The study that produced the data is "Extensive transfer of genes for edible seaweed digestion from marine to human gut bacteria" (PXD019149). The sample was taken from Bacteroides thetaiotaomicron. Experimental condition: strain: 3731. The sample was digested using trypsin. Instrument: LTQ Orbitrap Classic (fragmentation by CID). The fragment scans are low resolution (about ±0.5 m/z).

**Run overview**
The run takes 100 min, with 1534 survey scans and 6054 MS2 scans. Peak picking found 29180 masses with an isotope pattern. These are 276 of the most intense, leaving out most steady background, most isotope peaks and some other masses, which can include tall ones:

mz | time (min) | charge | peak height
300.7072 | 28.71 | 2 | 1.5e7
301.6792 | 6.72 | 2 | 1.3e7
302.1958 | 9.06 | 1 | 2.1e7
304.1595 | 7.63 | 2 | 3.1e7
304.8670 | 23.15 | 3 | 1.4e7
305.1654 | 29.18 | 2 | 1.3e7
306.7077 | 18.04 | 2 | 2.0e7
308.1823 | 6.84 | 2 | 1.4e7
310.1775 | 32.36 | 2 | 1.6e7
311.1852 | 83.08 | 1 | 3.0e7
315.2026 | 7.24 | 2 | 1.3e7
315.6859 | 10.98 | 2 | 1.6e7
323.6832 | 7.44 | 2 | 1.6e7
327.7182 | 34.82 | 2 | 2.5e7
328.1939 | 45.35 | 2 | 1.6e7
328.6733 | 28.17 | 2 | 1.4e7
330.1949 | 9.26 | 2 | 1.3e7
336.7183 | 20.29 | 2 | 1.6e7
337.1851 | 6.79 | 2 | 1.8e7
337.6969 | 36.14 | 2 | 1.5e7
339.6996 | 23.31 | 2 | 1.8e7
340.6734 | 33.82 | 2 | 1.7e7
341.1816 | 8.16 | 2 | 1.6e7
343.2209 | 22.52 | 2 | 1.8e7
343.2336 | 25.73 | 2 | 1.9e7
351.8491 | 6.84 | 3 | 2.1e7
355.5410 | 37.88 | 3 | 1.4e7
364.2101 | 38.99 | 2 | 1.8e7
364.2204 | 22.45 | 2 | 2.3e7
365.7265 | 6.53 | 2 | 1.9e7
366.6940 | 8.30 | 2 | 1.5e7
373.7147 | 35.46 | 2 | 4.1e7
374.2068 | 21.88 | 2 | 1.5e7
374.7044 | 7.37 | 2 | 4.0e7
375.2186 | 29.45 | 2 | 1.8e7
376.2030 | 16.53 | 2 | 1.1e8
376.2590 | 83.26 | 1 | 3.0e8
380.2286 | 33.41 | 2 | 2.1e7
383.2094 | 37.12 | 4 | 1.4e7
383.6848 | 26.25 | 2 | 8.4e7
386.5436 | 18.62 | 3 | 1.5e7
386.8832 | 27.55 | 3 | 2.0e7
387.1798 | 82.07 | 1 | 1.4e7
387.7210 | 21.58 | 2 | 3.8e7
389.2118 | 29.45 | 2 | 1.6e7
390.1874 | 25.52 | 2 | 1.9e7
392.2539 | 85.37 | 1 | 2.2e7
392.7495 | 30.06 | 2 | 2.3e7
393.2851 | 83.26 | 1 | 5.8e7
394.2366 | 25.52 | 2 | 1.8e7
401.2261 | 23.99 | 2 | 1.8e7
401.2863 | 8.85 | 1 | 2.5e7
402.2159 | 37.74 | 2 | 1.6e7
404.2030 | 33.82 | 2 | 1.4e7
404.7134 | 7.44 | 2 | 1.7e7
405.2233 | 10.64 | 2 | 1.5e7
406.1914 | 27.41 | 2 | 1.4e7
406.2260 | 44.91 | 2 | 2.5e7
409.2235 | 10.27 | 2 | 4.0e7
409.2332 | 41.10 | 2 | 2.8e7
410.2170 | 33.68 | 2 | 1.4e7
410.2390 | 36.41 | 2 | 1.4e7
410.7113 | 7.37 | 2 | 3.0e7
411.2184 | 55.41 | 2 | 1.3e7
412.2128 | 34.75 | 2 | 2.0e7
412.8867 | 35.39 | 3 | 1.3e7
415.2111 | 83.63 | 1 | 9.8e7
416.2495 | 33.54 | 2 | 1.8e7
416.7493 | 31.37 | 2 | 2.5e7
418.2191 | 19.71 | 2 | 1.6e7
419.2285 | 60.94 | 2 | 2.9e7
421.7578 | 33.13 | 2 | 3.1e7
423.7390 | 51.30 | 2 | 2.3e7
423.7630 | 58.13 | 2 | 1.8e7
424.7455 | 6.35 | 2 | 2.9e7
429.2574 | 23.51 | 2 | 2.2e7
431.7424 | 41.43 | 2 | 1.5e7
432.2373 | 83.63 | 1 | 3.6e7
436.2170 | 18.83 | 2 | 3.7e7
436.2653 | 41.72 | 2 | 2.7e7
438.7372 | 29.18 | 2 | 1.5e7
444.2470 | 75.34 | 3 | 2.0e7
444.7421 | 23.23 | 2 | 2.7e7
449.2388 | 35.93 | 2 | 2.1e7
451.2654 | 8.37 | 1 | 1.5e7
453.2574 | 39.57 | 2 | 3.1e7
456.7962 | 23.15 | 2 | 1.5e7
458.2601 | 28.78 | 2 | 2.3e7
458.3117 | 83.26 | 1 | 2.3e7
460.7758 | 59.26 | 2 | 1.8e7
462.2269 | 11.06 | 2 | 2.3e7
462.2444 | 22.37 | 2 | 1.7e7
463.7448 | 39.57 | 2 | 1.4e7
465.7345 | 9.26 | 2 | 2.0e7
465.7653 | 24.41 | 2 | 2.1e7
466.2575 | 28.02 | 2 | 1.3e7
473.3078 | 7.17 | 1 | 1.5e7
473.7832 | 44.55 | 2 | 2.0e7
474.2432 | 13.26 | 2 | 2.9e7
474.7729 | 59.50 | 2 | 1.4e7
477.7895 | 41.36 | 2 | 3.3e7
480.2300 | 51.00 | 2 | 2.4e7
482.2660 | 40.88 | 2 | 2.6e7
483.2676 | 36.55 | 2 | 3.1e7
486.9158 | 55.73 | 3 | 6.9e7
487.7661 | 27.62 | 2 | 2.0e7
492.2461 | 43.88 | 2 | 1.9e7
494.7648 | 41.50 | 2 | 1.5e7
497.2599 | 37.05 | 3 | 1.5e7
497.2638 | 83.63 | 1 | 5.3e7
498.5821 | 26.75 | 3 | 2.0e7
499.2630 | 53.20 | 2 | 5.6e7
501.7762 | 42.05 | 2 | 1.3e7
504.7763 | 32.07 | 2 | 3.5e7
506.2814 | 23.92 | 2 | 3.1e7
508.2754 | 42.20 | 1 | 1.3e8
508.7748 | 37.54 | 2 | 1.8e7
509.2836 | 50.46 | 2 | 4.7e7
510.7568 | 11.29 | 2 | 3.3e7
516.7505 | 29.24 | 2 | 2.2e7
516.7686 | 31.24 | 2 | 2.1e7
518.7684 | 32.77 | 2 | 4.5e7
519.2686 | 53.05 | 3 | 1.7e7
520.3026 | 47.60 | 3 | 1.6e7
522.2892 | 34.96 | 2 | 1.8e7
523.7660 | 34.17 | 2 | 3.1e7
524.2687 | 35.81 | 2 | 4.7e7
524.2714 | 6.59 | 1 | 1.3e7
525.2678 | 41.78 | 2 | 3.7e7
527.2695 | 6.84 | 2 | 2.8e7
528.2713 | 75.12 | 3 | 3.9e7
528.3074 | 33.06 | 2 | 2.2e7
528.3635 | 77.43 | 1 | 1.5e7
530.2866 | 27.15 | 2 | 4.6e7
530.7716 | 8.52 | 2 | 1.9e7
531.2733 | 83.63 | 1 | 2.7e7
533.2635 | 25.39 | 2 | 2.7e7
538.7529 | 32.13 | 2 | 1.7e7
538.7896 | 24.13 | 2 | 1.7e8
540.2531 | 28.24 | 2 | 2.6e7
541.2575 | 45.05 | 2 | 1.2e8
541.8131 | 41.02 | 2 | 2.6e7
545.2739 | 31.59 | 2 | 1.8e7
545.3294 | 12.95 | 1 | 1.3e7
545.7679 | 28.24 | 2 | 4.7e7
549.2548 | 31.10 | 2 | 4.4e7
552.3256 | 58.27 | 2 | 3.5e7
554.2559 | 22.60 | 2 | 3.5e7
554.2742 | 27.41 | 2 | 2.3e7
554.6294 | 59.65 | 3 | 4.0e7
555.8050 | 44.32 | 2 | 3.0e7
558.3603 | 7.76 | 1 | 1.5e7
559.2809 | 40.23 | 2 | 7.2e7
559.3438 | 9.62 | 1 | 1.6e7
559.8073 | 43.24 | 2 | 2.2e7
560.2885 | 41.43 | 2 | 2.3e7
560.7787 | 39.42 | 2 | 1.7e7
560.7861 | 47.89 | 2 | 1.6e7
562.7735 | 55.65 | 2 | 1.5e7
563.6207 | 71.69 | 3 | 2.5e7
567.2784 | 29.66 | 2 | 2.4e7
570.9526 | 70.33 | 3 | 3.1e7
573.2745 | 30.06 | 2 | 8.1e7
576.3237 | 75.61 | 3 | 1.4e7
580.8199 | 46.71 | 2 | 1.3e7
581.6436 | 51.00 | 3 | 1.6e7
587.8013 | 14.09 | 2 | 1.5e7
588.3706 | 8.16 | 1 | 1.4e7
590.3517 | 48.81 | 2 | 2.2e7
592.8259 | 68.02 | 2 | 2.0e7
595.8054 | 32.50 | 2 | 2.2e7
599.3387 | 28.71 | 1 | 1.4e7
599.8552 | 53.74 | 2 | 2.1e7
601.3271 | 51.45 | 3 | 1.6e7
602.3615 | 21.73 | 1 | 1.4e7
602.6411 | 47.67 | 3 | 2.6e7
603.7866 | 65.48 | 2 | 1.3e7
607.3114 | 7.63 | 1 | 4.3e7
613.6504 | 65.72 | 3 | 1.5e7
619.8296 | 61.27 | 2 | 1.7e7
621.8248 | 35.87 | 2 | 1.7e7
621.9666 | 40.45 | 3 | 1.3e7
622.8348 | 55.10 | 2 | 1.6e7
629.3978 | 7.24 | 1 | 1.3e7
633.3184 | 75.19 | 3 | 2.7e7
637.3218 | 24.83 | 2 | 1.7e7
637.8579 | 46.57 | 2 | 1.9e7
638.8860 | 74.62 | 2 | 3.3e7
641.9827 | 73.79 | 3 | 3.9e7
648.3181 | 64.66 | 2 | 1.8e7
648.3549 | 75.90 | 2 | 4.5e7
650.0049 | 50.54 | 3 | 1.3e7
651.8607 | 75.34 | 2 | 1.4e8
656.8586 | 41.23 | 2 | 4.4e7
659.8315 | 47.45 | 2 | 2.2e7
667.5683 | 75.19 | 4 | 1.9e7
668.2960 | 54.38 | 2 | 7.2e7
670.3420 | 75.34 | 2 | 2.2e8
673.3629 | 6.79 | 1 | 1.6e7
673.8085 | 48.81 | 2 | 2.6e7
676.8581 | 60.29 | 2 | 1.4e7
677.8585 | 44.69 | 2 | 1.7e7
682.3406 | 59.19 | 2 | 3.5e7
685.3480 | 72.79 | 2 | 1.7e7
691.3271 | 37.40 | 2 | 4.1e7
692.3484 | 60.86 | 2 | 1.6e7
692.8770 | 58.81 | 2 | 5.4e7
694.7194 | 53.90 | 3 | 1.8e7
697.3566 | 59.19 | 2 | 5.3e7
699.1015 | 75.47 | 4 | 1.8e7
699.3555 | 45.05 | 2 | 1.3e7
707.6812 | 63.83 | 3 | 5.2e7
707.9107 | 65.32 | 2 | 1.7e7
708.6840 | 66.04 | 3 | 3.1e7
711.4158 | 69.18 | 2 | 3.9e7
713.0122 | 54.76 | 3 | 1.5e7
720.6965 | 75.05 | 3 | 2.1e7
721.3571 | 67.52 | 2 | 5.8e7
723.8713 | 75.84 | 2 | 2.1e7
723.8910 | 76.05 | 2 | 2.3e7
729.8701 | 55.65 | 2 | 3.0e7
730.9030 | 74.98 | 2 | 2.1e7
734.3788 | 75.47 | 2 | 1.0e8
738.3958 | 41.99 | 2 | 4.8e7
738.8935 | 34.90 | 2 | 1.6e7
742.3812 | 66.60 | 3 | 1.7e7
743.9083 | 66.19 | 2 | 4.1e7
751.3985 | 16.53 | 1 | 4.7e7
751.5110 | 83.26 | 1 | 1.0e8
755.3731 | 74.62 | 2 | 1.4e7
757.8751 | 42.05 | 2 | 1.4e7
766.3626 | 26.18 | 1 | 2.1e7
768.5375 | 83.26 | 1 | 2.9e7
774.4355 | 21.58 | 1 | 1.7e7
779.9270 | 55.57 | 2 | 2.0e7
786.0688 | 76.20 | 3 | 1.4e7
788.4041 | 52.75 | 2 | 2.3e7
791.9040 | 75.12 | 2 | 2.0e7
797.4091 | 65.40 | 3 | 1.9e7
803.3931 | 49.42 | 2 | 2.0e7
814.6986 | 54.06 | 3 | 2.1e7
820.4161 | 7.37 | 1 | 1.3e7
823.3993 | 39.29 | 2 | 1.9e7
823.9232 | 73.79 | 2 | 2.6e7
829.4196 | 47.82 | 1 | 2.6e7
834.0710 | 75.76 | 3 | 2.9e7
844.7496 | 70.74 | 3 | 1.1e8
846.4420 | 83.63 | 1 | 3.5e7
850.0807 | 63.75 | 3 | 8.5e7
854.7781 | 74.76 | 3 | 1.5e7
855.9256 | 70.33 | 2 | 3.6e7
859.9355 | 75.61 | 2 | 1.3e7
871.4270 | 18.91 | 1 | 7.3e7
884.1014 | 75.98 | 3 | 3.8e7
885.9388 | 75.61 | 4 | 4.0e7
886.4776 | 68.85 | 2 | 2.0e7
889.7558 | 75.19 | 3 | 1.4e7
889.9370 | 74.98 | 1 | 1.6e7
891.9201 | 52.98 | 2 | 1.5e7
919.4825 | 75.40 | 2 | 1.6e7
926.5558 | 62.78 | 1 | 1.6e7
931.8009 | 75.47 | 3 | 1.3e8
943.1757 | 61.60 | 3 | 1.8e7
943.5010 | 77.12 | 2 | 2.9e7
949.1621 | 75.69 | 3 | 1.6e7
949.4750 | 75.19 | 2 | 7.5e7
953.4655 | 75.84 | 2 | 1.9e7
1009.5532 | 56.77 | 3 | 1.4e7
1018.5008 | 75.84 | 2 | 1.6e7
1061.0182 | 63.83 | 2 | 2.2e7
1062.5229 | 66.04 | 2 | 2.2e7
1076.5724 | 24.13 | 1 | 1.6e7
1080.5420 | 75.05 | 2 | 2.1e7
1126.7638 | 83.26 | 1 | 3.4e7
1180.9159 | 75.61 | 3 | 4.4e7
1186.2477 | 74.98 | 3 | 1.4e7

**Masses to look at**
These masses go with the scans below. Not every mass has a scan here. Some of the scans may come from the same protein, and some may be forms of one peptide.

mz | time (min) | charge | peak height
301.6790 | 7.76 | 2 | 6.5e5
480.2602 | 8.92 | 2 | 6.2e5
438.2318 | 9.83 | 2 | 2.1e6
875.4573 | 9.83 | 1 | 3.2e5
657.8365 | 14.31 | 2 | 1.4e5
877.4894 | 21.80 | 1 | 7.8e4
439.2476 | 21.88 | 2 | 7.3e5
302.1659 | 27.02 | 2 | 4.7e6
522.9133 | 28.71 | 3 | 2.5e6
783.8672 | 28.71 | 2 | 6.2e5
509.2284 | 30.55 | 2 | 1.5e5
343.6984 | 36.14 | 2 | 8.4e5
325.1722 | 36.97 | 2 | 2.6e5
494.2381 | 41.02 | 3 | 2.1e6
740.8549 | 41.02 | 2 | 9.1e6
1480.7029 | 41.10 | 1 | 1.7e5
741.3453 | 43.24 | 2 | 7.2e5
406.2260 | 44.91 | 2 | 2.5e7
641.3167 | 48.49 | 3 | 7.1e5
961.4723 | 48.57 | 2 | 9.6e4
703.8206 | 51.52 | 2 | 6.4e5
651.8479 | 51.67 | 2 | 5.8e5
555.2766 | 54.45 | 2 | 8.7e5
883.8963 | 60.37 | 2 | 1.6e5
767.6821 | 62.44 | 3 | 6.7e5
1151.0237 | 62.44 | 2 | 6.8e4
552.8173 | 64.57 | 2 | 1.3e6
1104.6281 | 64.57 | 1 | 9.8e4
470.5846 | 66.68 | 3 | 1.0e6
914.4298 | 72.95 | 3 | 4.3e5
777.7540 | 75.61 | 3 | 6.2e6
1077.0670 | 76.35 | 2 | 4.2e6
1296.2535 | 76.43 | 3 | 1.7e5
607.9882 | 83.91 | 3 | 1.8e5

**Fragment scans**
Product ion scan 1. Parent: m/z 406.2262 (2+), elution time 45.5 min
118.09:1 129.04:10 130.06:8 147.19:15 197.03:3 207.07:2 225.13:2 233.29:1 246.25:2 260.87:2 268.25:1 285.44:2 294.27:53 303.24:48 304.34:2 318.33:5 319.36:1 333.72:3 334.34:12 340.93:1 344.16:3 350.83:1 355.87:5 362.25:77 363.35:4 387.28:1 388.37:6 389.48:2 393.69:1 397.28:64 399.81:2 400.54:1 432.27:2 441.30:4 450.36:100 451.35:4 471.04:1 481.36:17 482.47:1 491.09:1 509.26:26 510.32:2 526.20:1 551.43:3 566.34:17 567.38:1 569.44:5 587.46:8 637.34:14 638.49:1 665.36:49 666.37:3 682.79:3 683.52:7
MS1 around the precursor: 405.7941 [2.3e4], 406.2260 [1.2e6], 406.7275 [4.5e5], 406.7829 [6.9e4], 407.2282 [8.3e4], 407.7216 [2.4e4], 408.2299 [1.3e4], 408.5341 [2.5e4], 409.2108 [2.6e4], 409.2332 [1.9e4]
Best match: no confident match

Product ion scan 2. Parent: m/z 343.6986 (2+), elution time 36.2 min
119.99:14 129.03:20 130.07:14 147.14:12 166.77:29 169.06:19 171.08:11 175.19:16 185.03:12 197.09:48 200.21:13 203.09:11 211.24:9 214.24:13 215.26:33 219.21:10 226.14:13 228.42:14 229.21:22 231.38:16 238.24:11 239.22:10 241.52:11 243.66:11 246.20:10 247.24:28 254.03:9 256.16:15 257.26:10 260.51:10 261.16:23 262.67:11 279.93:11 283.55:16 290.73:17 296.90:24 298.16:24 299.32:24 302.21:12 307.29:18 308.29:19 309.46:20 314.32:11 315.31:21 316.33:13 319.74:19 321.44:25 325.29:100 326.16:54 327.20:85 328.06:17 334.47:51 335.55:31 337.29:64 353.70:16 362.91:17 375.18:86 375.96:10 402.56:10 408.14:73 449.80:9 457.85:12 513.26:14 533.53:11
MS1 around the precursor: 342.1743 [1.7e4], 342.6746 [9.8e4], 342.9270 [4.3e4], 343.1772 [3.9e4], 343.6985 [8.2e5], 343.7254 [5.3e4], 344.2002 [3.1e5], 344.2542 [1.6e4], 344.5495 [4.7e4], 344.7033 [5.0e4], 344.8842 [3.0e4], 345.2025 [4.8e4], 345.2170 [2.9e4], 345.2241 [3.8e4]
Best match: no reliable match

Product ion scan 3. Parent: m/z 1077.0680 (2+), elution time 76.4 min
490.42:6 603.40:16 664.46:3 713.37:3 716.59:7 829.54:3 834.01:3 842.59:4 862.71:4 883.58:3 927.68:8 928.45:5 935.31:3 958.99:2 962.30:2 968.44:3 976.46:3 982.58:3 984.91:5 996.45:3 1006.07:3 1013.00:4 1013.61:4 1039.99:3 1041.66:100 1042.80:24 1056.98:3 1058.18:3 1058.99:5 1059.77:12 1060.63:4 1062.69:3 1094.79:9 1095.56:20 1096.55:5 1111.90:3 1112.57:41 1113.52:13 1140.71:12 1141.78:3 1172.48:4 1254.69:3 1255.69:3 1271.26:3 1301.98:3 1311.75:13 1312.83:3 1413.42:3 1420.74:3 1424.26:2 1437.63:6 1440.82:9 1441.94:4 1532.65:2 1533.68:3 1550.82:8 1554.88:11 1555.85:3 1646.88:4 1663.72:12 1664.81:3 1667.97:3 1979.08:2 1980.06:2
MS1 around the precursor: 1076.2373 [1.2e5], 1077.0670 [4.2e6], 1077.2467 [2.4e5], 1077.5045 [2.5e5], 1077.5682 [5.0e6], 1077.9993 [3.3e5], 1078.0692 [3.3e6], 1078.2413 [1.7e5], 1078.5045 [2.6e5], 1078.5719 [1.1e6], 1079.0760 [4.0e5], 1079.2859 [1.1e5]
Best match: AIDWLNEGNVPDLIISDIR
ID confidence: confident
Protein: Response regulator (phoB_1, A0A0P0FEC3)
Explained peaks: y4+ 490.42; y5+ 603.40; y6+ 716.59; y7+ 829.54; y9+ 1041.66; y10+ 1140.71; y11+ 1254.69; y12+ 1311.75; y13+ 1440.82; y14+ 1554.88; y15+ 1667.97; y16++ 927.68; b6+ 713.37; b7+ 842.59; b9+ 1013.61; b10+ 1112.57; b13+ 1437.63; b14+ 1550.82; b15+ 1663.72; b18+ 1979.08; b9-NH3+ 996.45; b10-NH3+ 1095.56; b13-NH3+ 1420.74; b15-NH3+ 1646.88; y9+ M+1 1042.80; b10-NH3+ M+1 1096.55; b10+ M+1 1113.52; y10+ M+1 1141.78; y11+ M+1 1255.69; y12+ M+1 1312.83; y13+ M+1 1441.94; y14+ M+1 1555.85; b15+ M+1 1664.81; b18+ M+1 1980.06

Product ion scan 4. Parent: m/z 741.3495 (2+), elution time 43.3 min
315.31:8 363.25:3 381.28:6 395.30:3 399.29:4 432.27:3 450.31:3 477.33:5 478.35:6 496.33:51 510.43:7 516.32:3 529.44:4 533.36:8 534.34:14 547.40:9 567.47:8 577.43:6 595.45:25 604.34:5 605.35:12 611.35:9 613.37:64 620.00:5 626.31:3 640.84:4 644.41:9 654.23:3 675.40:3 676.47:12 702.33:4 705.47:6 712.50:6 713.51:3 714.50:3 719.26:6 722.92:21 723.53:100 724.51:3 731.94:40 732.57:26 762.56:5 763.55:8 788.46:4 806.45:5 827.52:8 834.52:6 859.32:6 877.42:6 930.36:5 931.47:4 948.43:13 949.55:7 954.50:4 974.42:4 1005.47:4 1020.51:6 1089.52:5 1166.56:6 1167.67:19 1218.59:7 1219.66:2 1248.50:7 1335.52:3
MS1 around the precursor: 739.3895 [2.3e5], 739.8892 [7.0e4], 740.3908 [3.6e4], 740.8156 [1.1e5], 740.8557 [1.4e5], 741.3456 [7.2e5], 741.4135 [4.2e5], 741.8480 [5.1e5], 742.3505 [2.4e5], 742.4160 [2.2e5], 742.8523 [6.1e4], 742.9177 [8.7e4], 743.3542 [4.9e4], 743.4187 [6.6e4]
Best match: NSIFADASAAGNQ[+0.9840]SK
ID confidence: likely
Lower-ranked matches: NSIFADASAAGN[+0.9840]QSK - unlikely
The doubt is over which residue is modified.
Protein: Sec translocon accessory complex subunit YajC (yajC, A0A0P0FGI8)
Explained peaks for the first candidate: y3+ 363.25; y4+ 477.33; y5+ 534.34; y6+ 605.35; y7+ 676.47; y8+ 763.55; y9+ 834.52; y11+ 1020.51; y12+ 1167.67; y13++ 640.84; b3+ 315.31; b5+ 533.36; b8+ 806.45; b9+ 877.42; b10+ 948.43; b11+ 1005.47; b13+ 1248.50; b14+ 1335.52; b7-NH3+ 702.33; b8-H2O+ 788.46; prec-H2O++ 731.94

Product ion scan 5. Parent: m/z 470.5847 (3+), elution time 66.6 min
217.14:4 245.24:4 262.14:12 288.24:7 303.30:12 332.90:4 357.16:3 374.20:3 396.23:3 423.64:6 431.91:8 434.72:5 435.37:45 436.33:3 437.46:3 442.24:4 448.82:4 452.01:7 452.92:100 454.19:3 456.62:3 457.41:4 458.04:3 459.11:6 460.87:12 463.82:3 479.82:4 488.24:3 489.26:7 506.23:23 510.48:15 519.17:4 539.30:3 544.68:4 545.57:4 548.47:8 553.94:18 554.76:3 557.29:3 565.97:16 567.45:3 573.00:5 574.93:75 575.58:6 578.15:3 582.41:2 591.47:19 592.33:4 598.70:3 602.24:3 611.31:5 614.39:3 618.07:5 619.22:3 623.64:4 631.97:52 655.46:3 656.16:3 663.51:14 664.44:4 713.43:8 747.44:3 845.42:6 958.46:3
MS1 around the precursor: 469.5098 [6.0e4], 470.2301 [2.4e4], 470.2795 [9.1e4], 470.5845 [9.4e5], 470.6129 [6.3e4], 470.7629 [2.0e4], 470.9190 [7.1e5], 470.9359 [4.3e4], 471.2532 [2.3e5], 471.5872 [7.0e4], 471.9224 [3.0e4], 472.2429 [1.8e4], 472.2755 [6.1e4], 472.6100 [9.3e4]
Best match: FNEDLKDIFIR
ID confidence: confident
Protein: LptE family protein (BatF92_08590, A0A139JRW4)
Explained peaks: y2+ 288.24; y3+ 435.37; y4+ 548.47; y5+ 663.51; y7++ 452.92; y8++ 510.48; y9++ 574.93; y10++ 631.97; b2+ 262.14; b4+ 506.23; b6+ 747.44; b7++ 431.91; y9-H2O++ 565.97; b4-NH3+ 489.26; y3+ M+1 436.33; y5+ M+1 664.44

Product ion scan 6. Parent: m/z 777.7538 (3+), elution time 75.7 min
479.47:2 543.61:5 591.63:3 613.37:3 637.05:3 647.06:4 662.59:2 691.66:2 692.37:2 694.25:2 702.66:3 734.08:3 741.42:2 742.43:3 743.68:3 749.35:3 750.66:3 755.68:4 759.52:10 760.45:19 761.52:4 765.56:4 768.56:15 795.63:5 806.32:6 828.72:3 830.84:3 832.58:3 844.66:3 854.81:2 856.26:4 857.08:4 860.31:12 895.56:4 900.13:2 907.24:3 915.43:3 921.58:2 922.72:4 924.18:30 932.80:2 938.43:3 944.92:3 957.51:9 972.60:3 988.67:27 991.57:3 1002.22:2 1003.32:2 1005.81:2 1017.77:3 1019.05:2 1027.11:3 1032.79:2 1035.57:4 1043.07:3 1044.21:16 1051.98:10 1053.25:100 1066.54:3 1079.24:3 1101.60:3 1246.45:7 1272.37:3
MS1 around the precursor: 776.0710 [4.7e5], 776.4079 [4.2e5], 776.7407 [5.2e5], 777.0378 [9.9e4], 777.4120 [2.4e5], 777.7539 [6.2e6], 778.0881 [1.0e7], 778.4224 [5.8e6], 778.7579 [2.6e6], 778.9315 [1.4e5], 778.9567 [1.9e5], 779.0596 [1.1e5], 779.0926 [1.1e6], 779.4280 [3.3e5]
Best match: LLEEGAEDYILKPFNPLELK
ID confidence: confident
Protein: Response regulator (phoB_1, A0A0P0FEC3)
Explained peaks: y7+ 860.31; y8+ 957.51; y16++ 924.18; y17++ 988.67; y18++ 1053.25; b11+ 1246.45; y18-H2O++ or y18-NH3++ 1044.21

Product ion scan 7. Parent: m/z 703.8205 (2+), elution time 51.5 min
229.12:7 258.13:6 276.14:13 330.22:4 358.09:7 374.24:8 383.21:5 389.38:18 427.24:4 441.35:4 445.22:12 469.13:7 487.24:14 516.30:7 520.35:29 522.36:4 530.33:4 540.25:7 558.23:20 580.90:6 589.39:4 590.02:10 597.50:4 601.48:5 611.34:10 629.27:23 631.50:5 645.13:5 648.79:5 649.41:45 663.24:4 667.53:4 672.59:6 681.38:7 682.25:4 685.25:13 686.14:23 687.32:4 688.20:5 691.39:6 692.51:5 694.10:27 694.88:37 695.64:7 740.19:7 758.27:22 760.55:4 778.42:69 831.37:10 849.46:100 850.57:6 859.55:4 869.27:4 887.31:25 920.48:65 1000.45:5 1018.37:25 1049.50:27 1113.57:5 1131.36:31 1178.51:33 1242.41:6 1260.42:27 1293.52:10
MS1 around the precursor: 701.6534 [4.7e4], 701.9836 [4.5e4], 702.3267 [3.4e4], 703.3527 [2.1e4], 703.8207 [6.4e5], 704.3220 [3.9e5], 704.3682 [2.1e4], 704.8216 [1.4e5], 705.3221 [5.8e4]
Best match: IDEEAAEEMIEK
ID confidence: confident
Protein: Cytidylate kinase-like family protein (KHY35_12670, A0A943DPI4)
Explained peaks: y2+ 276.14; y3+ 389.38; y4+ 520.35; y5+ 649.41; y6+ 778.42; y7+ 849.46; y8+ 920.48; y9+ 1049.50; y10+ 1178.51; y10++ 590.02; y11+ 1293.52; b2+ 229.12; b3+ 358.09; b4+ 487.24; b5+ 558.23; b6+ 629.27; b7+ 758.27; b8+ 887.31; b9+ 1018.37; b10+ 1131.36; b11+ 1260.42; y2-H2O+ 258.13; y7-H2O+ 831.37; b4-H2O+ 469.13; b5-H2O+ 540.25; b6-H2O+ 611.34; b8-H2O+ 869.27; b9-H2O+ 1000.45; b10-H2O+ 1113.57; b11-H2O+ 1242.41; a3+ 330.22; a5+ 530.33; prec-H2O++ 694.88; y7+ M+1 850.57

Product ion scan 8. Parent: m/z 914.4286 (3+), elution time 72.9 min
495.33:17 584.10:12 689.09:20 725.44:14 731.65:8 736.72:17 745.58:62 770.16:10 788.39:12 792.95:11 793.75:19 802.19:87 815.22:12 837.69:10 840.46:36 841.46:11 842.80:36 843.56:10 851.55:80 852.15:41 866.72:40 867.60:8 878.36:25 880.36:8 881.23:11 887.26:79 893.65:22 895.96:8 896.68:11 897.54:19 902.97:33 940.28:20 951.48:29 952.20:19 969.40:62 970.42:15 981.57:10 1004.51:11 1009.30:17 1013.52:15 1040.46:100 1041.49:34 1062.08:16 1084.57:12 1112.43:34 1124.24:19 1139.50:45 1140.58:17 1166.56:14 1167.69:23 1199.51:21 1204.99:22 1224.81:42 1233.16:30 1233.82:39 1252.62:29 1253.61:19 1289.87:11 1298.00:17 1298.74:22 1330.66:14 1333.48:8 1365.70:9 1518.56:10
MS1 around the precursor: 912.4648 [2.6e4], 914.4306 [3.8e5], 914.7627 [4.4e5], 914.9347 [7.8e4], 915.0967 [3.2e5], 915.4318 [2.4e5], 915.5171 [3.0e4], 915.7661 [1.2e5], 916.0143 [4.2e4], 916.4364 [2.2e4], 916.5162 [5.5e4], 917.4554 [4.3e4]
Best match: M[+15.9949]EGGQTNEFRPLILVAEDDDSNFK
ID confidence: confident
Protein: Response regulator (barA_2, A0A0N7I9N5)
Explained peaks: y4+ 495.33; y6+ 725.44; y7+ 840.46; y8+ 969.40; y9+ 1040.46; y10+ 1139.50; y11+ 1252.62; y12+ 1365.70; y14++ 788.39; y15++ 866.72; y16++ 940.28; y17++ 1004.51; y19++ 1112.43; y21++ 1204.99; y22++ 1233.16; b10+ 1166.56; b12++ 689.09; b13++ 745.58; b14++ 802.19; b15++ 851.55; b16++ 887.26; b18++ 1009.30; b20++ 1124.24; b21++ 1167.69; b22++ 1224.81; b14-H2O++ 792.95; b17++ or y8-H2O+ 951.48; y23++ or b23++ 1298.00; y7+ M+1 841.46; y8+ M+1 970.42; y9+ M+1 1041.49; y10+ M+1 1140.58; y11+ M+1 1253.61

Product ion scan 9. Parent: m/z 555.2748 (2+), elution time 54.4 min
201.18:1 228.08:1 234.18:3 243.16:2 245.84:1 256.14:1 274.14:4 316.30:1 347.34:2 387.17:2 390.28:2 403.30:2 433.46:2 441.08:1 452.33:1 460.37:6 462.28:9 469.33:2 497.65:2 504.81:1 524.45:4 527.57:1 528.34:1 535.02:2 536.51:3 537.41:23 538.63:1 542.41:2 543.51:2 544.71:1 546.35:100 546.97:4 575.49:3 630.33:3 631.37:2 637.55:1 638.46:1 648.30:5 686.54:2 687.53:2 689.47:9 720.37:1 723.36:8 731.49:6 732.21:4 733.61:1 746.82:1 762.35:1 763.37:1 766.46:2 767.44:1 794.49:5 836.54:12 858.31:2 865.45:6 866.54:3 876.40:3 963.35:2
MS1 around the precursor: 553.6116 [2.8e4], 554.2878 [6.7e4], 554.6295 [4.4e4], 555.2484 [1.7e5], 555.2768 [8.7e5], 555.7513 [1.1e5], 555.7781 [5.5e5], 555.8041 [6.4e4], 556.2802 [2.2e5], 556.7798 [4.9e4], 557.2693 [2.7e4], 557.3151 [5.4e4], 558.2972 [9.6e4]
Best match: DGTFNIDLSK
ID confidence: confident
Protein: Uncharacterized protein (GAN91_28050, A0A6I0T0T7)
Explained peaks: y2+ 234.18; y4+ 462.28; y5+ 575.49; y6+ 689.47; y7+ 836.54; b3+ 274.14; b6+ 648.30; b8+ 876.40; y8-H2O++ 460.37; b6-H2O+ 630.33; prec-H2O++ 546.35

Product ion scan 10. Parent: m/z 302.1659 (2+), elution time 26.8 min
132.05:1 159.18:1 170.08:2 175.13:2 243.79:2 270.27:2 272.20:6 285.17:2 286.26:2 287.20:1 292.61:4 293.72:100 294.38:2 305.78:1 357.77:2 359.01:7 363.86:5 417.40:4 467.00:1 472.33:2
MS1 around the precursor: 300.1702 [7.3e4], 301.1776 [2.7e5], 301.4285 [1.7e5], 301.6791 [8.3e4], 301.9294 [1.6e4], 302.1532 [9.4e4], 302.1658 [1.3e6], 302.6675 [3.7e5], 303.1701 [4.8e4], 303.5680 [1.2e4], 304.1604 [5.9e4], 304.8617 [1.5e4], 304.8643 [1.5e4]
Best match: unknown

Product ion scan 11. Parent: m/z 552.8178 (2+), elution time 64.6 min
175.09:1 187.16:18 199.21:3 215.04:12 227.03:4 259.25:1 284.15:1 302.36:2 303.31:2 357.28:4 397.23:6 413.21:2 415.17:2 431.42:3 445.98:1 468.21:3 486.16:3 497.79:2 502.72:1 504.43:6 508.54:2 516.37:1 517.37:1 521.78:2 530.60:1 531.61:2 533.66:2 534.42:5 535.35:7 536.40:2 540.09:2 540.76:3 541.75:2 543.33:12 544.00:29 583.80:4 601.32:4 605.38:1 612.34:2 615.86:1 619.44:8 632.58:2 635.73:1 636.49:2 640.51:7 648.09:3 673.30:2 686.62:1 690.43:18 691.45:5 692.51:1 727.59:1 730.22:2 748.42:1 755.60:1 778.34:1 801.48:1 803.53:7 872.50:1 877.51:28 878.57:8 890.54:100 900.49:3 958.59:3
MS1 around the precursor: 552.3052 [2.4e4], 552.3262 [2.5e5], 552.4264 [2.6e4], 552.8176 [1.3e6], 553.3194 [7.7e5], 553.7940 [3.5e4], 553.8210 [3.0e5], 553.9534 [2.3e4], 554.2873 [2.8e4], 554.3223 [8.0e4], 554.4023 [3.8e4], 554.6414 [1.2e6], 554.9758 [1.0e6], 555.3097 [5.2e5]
Best match: TISIADFPIK
ID confidence: confident
Protein: LptE family protein (BatF92_08590, A0A139JRW4)
Explained peaks: y3+ 357.28; y4+ 504.43; y5+ 619.44; y6+ 690.43; y7+ 803.53; y8+ 890.54; b2+ 215.04; b9+ 958.59; y6-NH3+ 673.30; b4-H2O+ 397.23; a2+ 187.16; prec-H2O++ 544.00; y6+ M+1 691.45

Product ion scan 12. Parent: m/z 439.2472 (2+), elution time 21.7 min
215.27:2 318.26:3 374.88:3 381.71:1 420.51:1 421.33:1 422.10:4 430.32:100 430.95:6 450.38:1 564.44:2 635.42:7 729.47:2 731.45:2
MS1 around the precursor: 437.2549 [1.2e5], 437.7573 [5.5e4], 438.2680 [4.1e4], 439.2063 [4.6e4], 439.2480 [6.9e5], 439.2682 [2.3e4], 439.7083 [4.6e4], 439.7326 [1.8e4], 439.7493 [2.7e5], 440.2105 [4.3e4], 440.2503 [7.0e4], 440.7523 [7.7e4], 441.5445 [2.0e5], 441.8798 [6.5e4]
Best match: EIANFRK
ID confidence: confident
Protein: Sec translocon accessory complex subunit YajC (yajC, A0A0P0FGI8)
Explained peaks: y3+ 450.38; y4+ 564.44; y5+ 635.42; y5++ 318.26; y6++ 374.88; a2+ 215.27; prec-H2O++ 430.32

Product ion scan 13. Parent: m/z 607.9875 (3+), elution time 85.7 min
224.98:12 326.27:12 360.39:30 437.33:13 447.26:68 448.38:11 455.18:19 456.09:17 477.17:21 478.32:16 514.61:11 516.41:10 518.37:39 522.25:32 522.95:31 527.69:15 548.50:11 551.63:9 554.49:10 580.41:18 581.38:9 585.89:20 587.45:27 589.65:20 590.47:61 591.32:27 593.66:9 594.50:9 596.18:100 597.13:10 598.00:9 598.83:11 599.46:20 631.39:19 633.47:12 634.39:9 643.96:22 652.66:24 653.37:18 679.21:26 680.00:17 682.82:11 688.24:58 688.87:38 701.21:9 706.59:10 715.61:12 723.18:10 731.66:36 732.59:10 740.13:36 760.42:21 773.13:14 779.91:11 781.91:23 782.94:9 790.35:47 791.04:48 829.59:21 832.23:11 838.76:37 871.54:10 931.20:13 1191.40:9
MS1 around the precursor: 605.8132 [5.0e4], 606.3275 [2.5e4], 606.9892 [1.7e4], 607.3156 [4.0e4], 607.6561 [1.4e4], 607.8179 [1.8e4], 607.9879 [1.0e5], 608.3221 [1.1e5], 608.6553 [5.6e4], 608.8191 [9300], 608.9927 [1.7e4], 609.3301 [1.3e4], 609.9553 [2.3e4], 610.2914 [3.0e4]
Best match: EITDDYIVLEIASNVK
ID confidence: confident
Protein: Sec translocon accessory complex subunit YajC (yajC, A0A0P0FGI8)
Explained peaks: y3+ 360.39; y4+ 447.26; y5+ 518.37; y6+ 631.39; y7+ 760.42; y8++ 437.33; y12++ 682.82; y13++ 740.13; y14++ 790.35; b10++ 596.18; b12++ 688.24; b15++ 838.76; b3-H2O+ 326.27; b9-H2O++ 522.95; b10-H2O++ 587.45; b11-H2O++ 643.96; b15-H2O++ 829.59; y4+ M+1 448.38

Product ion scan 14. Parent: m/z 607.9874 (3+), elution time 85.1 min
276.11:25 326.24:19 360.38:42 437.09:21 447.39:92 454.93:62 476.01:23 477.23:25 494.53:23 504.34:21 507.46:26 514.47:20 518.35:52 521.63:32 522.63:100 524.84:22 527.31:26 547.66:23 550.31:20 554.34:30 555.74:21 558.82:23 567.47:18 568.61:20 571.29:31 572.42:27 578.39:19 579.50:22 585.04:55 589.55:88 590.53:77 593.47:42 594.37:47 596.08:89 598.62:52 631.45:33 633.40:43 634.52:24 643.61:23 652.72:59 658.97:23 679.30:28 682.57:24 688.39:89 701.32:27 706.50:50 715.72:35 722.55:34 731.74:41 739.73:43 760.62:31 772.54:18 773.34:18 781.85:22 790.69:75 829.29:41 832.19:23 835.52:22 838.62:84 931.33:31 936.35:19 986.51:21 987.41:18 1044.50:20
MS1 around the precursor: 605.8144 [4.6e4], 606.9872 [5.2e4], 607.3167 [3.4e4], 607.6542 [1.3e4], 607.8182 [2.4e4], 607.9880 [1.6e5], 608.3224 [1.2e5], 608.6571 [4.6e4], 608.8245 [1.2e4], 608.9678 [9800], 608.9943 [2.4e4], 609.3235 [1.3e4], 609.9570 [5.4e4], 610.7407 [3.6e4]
Same precursor as scan 13. The peaks in common include scan 13's b15++, y3+, y4+, y5+, y6+, y7+, y12++ and y14++.
Best match: EITDDYIVLEIASNVK
ID confidence: confident
Protein: Sec translocon accessory complex subunit YajC (yajC, A0A0P0FGI8)
Explained peaks: y3+ 360.38; y4+ 447.39; y5+ 518.35; y6+ 631.45; y7+ 760.62; y12++ 682.57; y14++ 790.69; b11++ 652.72; b12++ 688.39; b15++ 838.62; b3-H2O+ 326.24

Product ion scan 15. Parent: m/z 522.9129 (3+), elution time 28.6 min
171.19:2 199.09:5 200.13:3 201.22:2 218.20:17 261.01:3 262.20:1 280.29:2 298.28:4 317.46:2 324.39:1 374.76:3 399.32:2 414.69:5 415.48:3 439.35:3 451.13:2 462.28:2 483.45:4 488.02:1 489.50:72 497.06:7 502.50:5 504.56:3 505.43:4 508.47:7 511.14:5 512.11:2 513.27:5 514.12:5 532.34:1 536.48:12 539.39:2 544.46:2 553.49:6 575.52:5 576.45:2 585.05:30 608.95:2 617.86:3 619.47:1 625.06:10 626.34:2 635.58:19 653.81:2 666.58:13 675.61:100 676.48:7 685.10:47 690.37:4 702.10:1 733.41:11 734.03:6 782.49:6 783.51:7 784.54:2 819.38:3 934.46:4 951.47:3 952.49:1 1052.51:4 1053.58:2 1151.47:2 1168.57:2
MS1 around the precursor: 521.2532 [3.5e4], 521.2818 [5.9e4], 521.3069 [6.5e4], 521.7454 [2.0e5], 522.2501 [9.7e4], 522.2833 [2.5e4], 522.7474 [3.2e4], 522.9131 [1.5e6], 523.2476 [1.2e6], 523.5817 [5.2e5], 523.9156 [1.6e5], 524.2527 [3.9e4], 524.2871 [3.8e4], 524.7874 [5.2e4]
Best match: TPVTPHDEDIEDAK
ID confidence: confident
Protein: Acid-resistance membrane protein (ERS852557_02025, A0A174RR07)
Explained peaks: y2+ 218.20; y5+ 575.52; y6+ 690.37; y7+ 819.38; y8+ 934.46; y9++ 536.48; y10+ 1168.57; y10++ 585.05; y11++ 635.58; y12++ 685.10; y13++ 733.41; y13+++ 489.50; b2+ 199.09; b3+ 298.28; b4+ 399.32; b6++ 317.46; b7++ 374.76; b8++ 439.35; b9++ 497.06; b10++ 553.49; b11++ 617.86; b12++ 675.61; b12-H2O++ 666.58; y5+ M+1 576.45

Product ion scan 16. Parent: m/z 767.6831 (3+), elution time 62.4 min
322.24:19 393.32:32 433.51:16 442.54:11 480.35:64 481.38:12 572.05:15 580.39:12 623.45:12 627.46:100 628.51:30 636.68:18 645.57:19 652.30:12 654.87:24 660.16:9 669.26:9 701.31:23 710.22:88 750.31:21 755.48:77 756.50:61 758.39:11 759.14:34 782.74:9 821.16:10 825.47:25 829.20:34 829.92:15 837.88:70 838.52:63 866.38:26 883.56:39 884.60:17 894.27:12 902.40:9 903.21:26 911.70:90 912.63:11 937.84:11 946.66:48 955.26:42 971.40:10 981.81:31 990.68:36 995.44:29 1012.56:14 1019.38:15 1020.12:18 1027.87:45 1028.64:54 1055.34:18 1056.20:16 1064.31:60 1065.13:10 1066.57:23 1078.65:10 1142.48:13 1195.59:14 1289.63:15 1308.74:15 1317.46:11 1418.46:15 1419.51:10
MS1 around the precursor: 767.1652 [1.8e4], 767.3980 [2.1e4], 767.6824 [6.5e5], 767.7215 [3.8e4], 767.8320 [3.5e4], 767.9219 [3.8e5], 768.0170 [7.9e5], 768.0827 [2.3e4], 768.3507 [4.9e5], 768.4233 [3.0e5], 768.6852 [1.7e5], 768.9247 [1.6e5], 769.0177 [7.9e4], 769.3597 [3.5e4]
Best match: FVNNTNHAEDFEQQFSAFR
ID confidence: confident
Protein: LptE family protein (BatF92_08590, A0A139JRW4)
Explained peaks: y2+ 322.24; y3+ 393.32; y4+ 480.35; y5+ 627.46; y6+ 755.48; y7+ 883.56; y7++ 442.54; y8+ 1012.56; y9++ 580.39; y16++ 971.40; y17++ 1027.87; b10+ 1142.48; b11+ 1289.63; b11++ 645.57; b12++ 710.22; b14++ 837.88; b15++ 911.70; b16++ 955.26; b17++ 990.68; b18++ 1064.31; y4+ M+1 481.38; y5+ M+1 628.51; y7+ M+1 884.60

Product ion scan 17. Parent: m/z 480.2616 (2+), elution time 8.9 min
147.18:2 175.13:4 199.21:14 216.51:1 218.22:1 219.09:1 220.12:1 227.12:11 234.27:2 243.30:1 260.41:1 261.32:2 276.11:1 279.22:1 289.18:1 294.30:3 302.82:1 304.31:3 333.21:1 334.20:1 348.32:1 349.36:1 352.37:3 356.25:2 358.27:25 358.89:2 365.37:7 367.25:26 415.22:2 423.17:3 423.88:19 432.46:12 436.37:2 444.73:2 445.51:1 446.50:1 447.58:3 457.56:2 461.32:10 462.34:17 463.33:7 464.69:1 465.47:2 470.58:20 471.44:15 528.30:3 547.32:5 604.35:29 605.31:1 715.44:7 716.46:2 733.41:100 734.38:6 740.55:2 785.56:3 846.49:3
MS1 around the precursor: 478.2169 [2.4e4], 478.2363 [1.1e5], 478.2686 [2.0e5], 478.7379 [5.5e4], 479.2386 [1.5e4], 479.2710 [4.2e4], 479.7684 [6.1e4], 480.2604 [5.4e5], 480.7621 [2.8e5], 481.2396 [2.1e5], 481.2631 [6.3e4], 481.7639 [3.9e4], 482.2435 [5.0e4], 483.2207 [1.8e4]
Best match: LLEDNTVR
ID confidence: likely
Lower-ranked matches: LLQSNDAAK - unlikely
More than one sequence is compatible with the scan.
Explained peaks for the first candidate: y1+ 175.13; y5+ 604.35; y6+ 733.41; y6++ 367.25; y7+ 846.49; y7++ 423.88; b2+ 227.12; b7+ 785.56; y3-NH3+ 358.27; y6-H2O+ 715.44; a2+ 199.21; y5+ M+1 605.31; y6+ M+1 734.38

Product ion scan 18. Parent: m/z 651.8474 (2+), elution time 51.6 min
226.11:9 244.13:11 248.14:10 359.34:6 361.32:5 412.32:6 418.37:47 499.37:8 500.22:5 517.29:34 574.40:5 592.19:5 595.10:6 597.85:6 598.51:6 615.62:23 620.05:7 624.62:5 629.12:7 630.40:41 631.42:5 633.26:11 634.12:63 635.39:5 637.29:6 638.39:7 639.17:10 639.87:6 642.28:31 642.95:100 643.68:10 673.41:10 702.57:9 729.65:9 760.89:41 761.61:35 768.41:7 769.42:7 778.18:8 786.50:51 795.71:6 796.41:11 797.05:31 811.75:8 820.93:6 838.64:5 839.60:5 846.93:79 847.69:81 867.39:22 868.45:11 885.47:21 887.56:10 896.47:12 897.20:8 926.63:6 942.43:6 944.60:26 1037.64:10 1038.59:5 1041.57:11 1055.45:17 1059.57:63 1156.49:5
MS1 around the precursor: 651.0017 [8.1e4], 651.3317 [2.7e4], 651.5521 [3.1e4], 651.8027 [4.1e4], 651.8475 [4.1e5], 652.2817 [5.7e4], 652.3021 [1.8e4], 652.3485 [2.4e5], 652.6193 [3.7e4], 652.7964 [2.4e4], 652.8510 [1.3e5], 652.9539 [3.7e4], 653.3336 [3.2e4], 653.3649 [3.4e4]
Best match: NEDGTGVLVGLTK
ID confidence: confident
Protein: Citrate synthase (gltA, A0A0P0F217)
Explained peaks: y2+ 248.14; y3+ 361.32; y4+ 418.37; y6+ 630.40; y7+ 729.65; y8+ 786.50; y9+ 887.56; y10+ 944.60; y11+ 1059.57; b2+ 244.13; b7+ 673.41; b9+ 885.47; b10+ 942.43; b11+ 1055.45; b12+ 1156.49; y5-H2O+ 499.37; y10-H2O+ 926.63; y11-H2O+ 1041.57; b2-H2O+ 226.11; b9-H2O+ 867.39; y5+ or b5+ 517.29; prec-H2O++ 642.95; prec-NH3++ 643.68; y6+ M+1 631.42

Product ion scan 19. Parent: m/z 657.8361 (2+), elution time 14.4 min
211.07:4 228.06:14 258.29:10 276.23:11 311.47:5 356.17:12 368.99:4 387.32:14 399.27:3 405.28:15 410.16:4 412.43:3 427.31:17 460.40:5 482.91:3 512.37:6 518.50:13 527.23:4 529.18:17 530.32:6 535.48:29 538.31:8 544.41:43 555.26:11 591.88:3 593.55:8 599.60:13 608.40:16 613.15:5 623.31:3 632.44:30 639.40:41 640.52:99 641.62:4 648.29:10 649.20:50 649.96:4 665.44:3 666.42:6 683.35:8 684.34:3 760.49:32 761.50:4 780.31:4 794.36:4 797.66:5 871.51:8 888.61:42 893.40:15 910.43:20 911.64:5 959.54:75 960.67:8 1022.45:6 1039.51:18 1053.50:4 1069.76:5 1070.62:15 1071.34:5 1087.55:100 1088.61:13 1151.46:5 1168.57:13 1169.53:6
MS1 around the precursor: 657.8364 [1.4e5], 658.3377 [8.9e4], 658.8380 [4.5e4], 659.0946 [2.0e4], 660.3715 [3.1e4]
Best match: VQQAQQNLEEK
ID confidence: confident
Protein: Uncharacterized protein (GAN59_02160, A0A6I0SHJ6)
Explained peaks: y2+ 276.23; y3+ 405.28; y4+ 518.50; y5+ 632.44; y6+ 760.49; y7+ 888.61; y8+ 959.54; y9+ 1087.55; y9++ 544.41; y10++ 608.40; b2+ 228.06; b3+ 356.17; b4+ 427.31; b5+ 555.26; b6+ 683.35; b8+ 910.43; b9+ 1039.51; b10+ 1168.57; y2-H2O+ 258.29; y3-H2O+ 387.32; y7-NH3+ 871.51; y9-NH3+ 1070.62; y9-H2O++ 535.48; y10-H2O++ 599.60; b2-NH3+ 211.07; b4-NH3+ 410.16; b5-NH3+ 538.31; b6-H2O+ 665.44; b6-NH3+ 666.42; b7-NH3+ 780.31; b8-NH3+ 893.40; b9-NH3+ 1022.45; b10-NH3+ 1151.46; a4+ 399.27; prec-H2O++ 649.20; b6+ M+1 684.34; y6+ M+1 761.50; y8+ M+1 960.67; y9+ M+1 1088.61; b10+ M+1 1169.53

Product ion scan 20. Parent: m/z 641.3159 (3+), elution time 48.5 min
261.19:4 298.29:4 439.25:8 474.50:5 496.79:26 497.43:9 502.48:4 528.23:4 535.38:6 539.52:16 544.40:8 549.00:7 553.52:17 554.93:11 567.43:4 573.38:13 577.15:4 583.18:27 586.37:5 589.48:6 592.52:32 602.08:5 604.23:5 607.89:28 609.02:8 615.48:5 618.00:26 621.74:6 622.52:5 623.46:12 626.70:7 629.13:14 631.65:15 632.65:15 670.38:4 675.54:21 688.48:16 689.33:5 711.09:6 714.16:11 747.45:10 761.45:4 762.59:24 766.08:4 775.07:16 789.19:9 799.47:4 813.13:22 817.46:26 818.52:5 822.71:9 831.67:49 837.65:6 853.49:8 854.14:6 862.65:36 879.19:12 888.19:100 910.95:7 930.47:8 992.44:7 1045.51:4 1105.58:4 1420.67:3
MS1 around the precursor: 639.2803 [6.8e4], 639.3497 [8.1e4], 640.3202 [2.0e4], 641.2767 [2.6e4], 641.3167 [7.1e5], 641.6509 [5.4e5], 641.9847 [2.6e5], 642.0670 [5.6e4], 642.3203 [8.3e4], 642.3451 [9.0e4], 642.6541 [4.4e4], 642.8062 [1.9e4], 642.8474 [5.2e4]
Against scan 15, the neutral mass is about 355.21 Da heavier. Shared peaks include scan 15's b3+, b8++, b9++, b10++, b11++ and b12++. Moved by the same mass, divided by the ion's charge: scan 15's y2+ to 573.38 (y5+ here), y5+ to 930.47 (y8+ here), y6+ to 1045.51 (y9+ here), y9++ to 714.16 (y12++ here), y10++ to 762.59 (y13++ here).
Best match: TPVTPHDEDIEDAKIIE
ID confidence: confident
Protein: Acid-resistance membrane protein (ERS852557_02025, A0A174RR07)
Explained peaks: y2+ 261.19; y4+ 502.48; y5+ 573.38; y6+ 688.48; y7+ 817.46; y8+ 930.47; y9+ 1045.51; y12++ 714.16; y13++ 762.59; y14++ 813.13; y15++ 862.65; y16++ 910.95; y16+++ 607.89; b3+ 298.29; b8++ 439.25; b9+ 992.44; b9++ 496.79; b10+ 1105.58; b10++ 553.52; b11++ 618.00; b12++ 675.54; b13+ 1420.67; b13++ 711.09; b14++ 775.07; b15++ 831.67; b15+++ 554.93; b16++ 888.19; b16+++ 592.52; y6-H2O+ 670.38; y7-H2O+ 799.47; y15-H2O++ 853.49; b6-H2O+ 615.48; b10-H2O++ 544.40; b15-H2O++ 822.71; b16-H2O++ 879.19; y6+ M+1 689.33; y7+ M+1 818.52

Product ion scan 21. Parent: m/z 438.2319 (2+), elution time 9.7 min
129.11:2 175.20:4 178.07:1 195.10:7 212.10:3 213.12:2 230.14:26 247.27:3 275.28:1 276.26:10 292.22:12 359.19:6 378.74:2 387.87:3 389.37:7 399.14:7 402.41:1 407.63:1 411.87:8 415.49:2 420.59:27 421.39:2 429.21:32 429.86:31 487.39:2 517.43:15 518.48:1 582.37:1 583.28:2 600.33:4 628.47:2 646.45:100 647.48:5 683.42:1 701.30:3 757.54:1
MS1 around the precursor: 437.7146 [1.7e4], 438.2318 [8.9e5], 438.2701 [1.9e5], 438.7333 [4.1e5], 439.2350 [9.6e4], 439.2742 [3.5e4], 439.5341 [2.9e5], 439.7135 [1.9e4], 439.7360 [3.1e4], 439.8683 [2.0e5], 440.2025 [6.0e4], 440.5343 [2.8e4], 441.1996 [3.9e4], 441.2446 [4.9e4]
Best match: TQEQLTR
ID confidence: confident
Protein: Uncharacterized protein (GAN91_28050, A0A6I0T0T7)
Explained peaks: y1+ 175.20; y2+ 276.26; y3+ 389.37; y4+ 517.43; y5+ 646.45; y6++ 387.87; b2+ 230.14; b3+ 359.19; b4+ 487.39; b5+ 600.33; b6+ 701.30; y5-H2O+ 628.47; b2-H2O+ 212.10; b5-H2O+ 582.37; b6-H2O+ 683.42; prec-H2O++ 429.21; y4+ M+1 518.48; y5+ M+1 647.48

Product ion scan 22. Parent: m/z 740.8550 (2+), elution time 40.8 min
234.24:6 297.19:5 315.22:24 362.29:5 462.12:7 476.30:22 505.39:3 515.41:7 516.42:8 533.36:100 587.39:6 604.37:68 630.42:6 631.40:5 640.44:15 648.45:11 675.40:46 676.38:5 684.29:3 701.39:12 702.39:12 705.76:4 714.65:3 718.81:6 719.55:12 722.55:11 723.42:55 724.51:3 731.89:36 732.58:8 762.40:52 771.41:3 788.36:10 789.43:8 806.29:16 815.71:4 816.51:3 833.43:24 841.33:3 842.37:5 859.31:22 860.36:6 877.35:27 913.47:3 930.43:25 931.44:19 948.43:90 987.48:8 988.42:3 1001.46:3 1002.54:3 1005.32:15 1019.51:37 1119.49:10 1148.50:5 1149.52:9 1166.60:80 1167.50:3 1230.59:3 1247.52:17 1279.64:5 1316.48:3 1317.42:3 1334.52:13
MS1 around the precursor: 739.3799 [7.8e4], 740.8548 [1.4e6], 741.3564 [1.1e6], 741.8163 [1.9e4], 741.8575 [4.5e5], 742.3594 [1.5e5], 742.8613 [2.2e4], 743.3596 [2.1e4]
Best match: NSIFADASAAGNQSK
ID confidence: confident
Protein: Sec translocon accessory complex subunit YajC (yajC, A0A0P0FGI8)
Explained peaks: y2+ 234.24; y3+ 362.29; y4+ 476.30; y6+ 604.37; y7+ 675.40; y8+ 762.40; y9+ 833.43; y10+ 948.43; y11+ 1019.51; y12+ 1166.60; y13+ 1279.64; y13++ 640.44; b3+ 315.22; b4+ 462.12; b6+ 648.45; b8+ 806.29; b9+ 877.35; b12+ 1119.49; b13+ 1247.52; b14+ 1334.52; y6-NH3+ 587.39; y11-H2O+ 1001.46; y12-H2O+ 1148.50; y12-NH3+ 1149.52; b3-H2O+ 297.19; b6-H2O+ 630.42; b7-H2O+ 701.39; b7-NH3+ 702.39; b8-H2O+ 788.36; b11-H2O+ 987.48; b13-NH3+ 1230.59; a5+ 505.39; b5-NH3+ or y5-NH3+ 516.42; y5+ or b5+ 533.36; b10-H2O+ or y10-H2O+ 930.43; prec-H2O++ 731.89; y7+ M+1 676.38; y12+ M+1 1167.50

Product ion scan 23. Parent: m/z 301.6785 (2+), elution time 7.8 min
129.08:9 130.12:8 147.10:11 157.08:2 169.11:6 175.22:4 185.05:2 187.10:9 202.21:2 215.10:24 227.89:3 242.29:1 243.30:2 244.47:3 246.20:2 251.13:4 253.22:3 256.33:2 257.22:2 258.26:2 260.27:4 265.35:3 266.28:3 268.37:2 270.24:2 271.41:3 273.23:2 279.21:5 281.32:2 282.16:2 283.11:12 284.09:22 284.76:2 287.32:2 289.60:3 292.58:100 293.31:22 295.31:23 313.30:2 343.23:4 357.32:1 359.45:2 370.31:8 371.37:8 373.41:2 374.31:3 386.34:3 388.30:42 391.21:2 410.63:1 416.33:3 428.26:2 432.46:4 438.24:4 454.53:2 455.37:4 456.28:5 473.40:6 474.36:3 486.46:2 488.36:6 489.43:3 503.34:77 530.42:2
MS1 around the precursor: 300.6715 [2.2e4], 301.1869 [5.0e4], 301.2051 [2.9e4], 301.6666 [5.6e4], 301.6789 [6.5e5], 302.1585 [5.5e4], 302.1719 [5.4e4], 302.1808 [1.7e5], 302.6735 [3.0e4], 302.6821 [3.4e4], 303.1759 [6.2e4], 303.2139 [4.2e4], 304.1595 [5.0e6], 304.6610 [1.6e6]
Best match: none found

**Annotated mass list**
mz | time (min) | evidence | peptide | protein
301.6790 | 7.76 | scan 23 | no label | -
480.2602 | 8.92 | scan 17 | LLEDNTVR (uncertain) | -
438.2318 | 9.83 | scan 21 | TQEQLTR | Uncharacterized protein (A0A6I0T0T7)
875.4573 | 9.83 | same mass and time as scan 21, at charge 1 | TQEQLTR | Uncharacterized protein (A0A6I0T0T7)
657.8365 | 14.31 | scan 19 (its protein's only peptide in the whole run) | VQQAQQNLEEK | Uncharacterized protein (A0A6I0SHJ6) (rests on one peptide)
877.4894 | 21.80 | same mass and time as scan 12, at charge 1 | EIANFRK | yajC
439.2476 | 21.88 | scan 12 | EIANFRK | yajC
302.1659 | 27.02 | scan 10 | no label | -
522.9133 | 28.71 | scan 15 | TPVTPHDEDIEDAK | Acid-resistance membrane protein (A0A174RR07)
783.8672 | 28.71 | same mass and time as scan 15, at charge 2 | TPVTPHDEDIEDAK | Acid-resistance membrane protein (A0A174RR07)
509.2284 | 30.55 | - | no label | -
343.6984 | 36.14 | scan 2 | no label | -
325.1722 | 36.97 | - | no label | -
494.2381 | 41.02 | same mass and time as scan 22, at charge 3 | NSIFADASAAGNQSK | yajC
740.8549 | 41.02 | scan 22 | NSIFADASAAGNQSK | yajC
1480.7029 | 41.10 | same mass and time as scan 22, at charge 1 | NSIFADASAAGNQSK | yajC
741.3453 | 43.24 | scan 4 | NSIFADASAAGNQ[+0.9840]SK (site uncertain) | yajC
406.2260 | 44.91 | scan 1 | no label | -
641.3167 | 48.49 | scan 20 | TPVTPHDEDIEDAKIIE | Acid-resistance membrane protein (A0A174RR07)
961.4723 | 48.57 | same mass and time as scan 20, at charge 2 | TPVTPHDEDIEDAKIIE | Acid-resistance membrane protein (A0A174RR07)
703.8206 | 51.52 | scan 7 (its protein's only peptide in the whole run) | IDEEAAEEMIEK | Cytidylate kinase-like family protein (A0A943DPI4) (rests on one peptide)
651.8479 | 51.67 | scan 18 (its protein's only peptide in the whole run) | NEDGTGVLVGLTK | gltA (rests on one peptide)
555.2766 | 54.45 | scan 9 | DGTFNIDLSK | Uncharacterized protein (A0A6I0T0T7)
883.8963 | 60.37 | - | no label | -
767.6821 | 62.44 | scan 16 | FVNNTNHAEDFEQQFSAFR | LptE family protein (A0A139JRW4)
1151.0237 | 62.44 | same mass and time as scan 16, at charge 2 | FVNNTNHAEDFEQQFSAFR | LptE family protein (A0A139JRW4)
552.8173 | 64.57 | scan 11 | TISIADFPIK | LptE family protein (A0A139JRW4)
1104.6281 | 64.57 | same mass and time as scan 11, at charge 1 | TISIADFPIK | LptE family protein (A0A139JRW4)
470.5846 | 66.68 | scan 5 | FNEDLKDIFIR | LptE family protein (A0A139JRW4)
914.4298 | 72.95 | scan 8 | M[+15.9949]EGGQTNEFRPLILVAEDDDSNFK | Response regulator (A0A0N7I9N5)
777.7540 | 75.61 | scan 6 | LLEEGAEDYILKPFNPLELK | Response regulator (A0A0P0FEC3)
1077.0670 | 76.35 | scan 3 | AIDWLNEGNVPDLIISDIR | Response regulator (A0A0P0FEC3)
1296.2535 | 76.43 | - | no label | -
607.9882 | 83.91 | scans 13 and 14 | EITDDYIVLEIASNVK | yajC

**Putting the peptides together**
- Scans 3 and 6: 2 peptides of Response regulator (phoB_1, A0A0P0FEC3). These scans cover residues 37-55 and 94-113 of its 121 residues.
- Scans 4, 12, 13, 14 and 22: 3 peptides of Sec translocon accessory complex subunit YajC (yajC, A0A0P0FGI8). These scans cover residues 44-50, 70-85 and 91-105 of its 105 residues.
- Scans 5, 11 and 16: 3 peptides of LptE family protein (BatF92_08590, A0A139JRW4). These scans cover residues 41-50, 62-72 and 122-140 of its 175 residues.
- Scans 9 and 21: 2 peptides of Uncharacterized protein (GAN91_28050, A0A6I0T0T7). These scans cover residues 80-89 and 144-150 of its 551 residues.
- Scans 15 and 20: 2 peptides of Acid-resistance membrane protein (ERS852557_02025, A0A174RR07). These scans cover residues 176-192 of its 192 residues.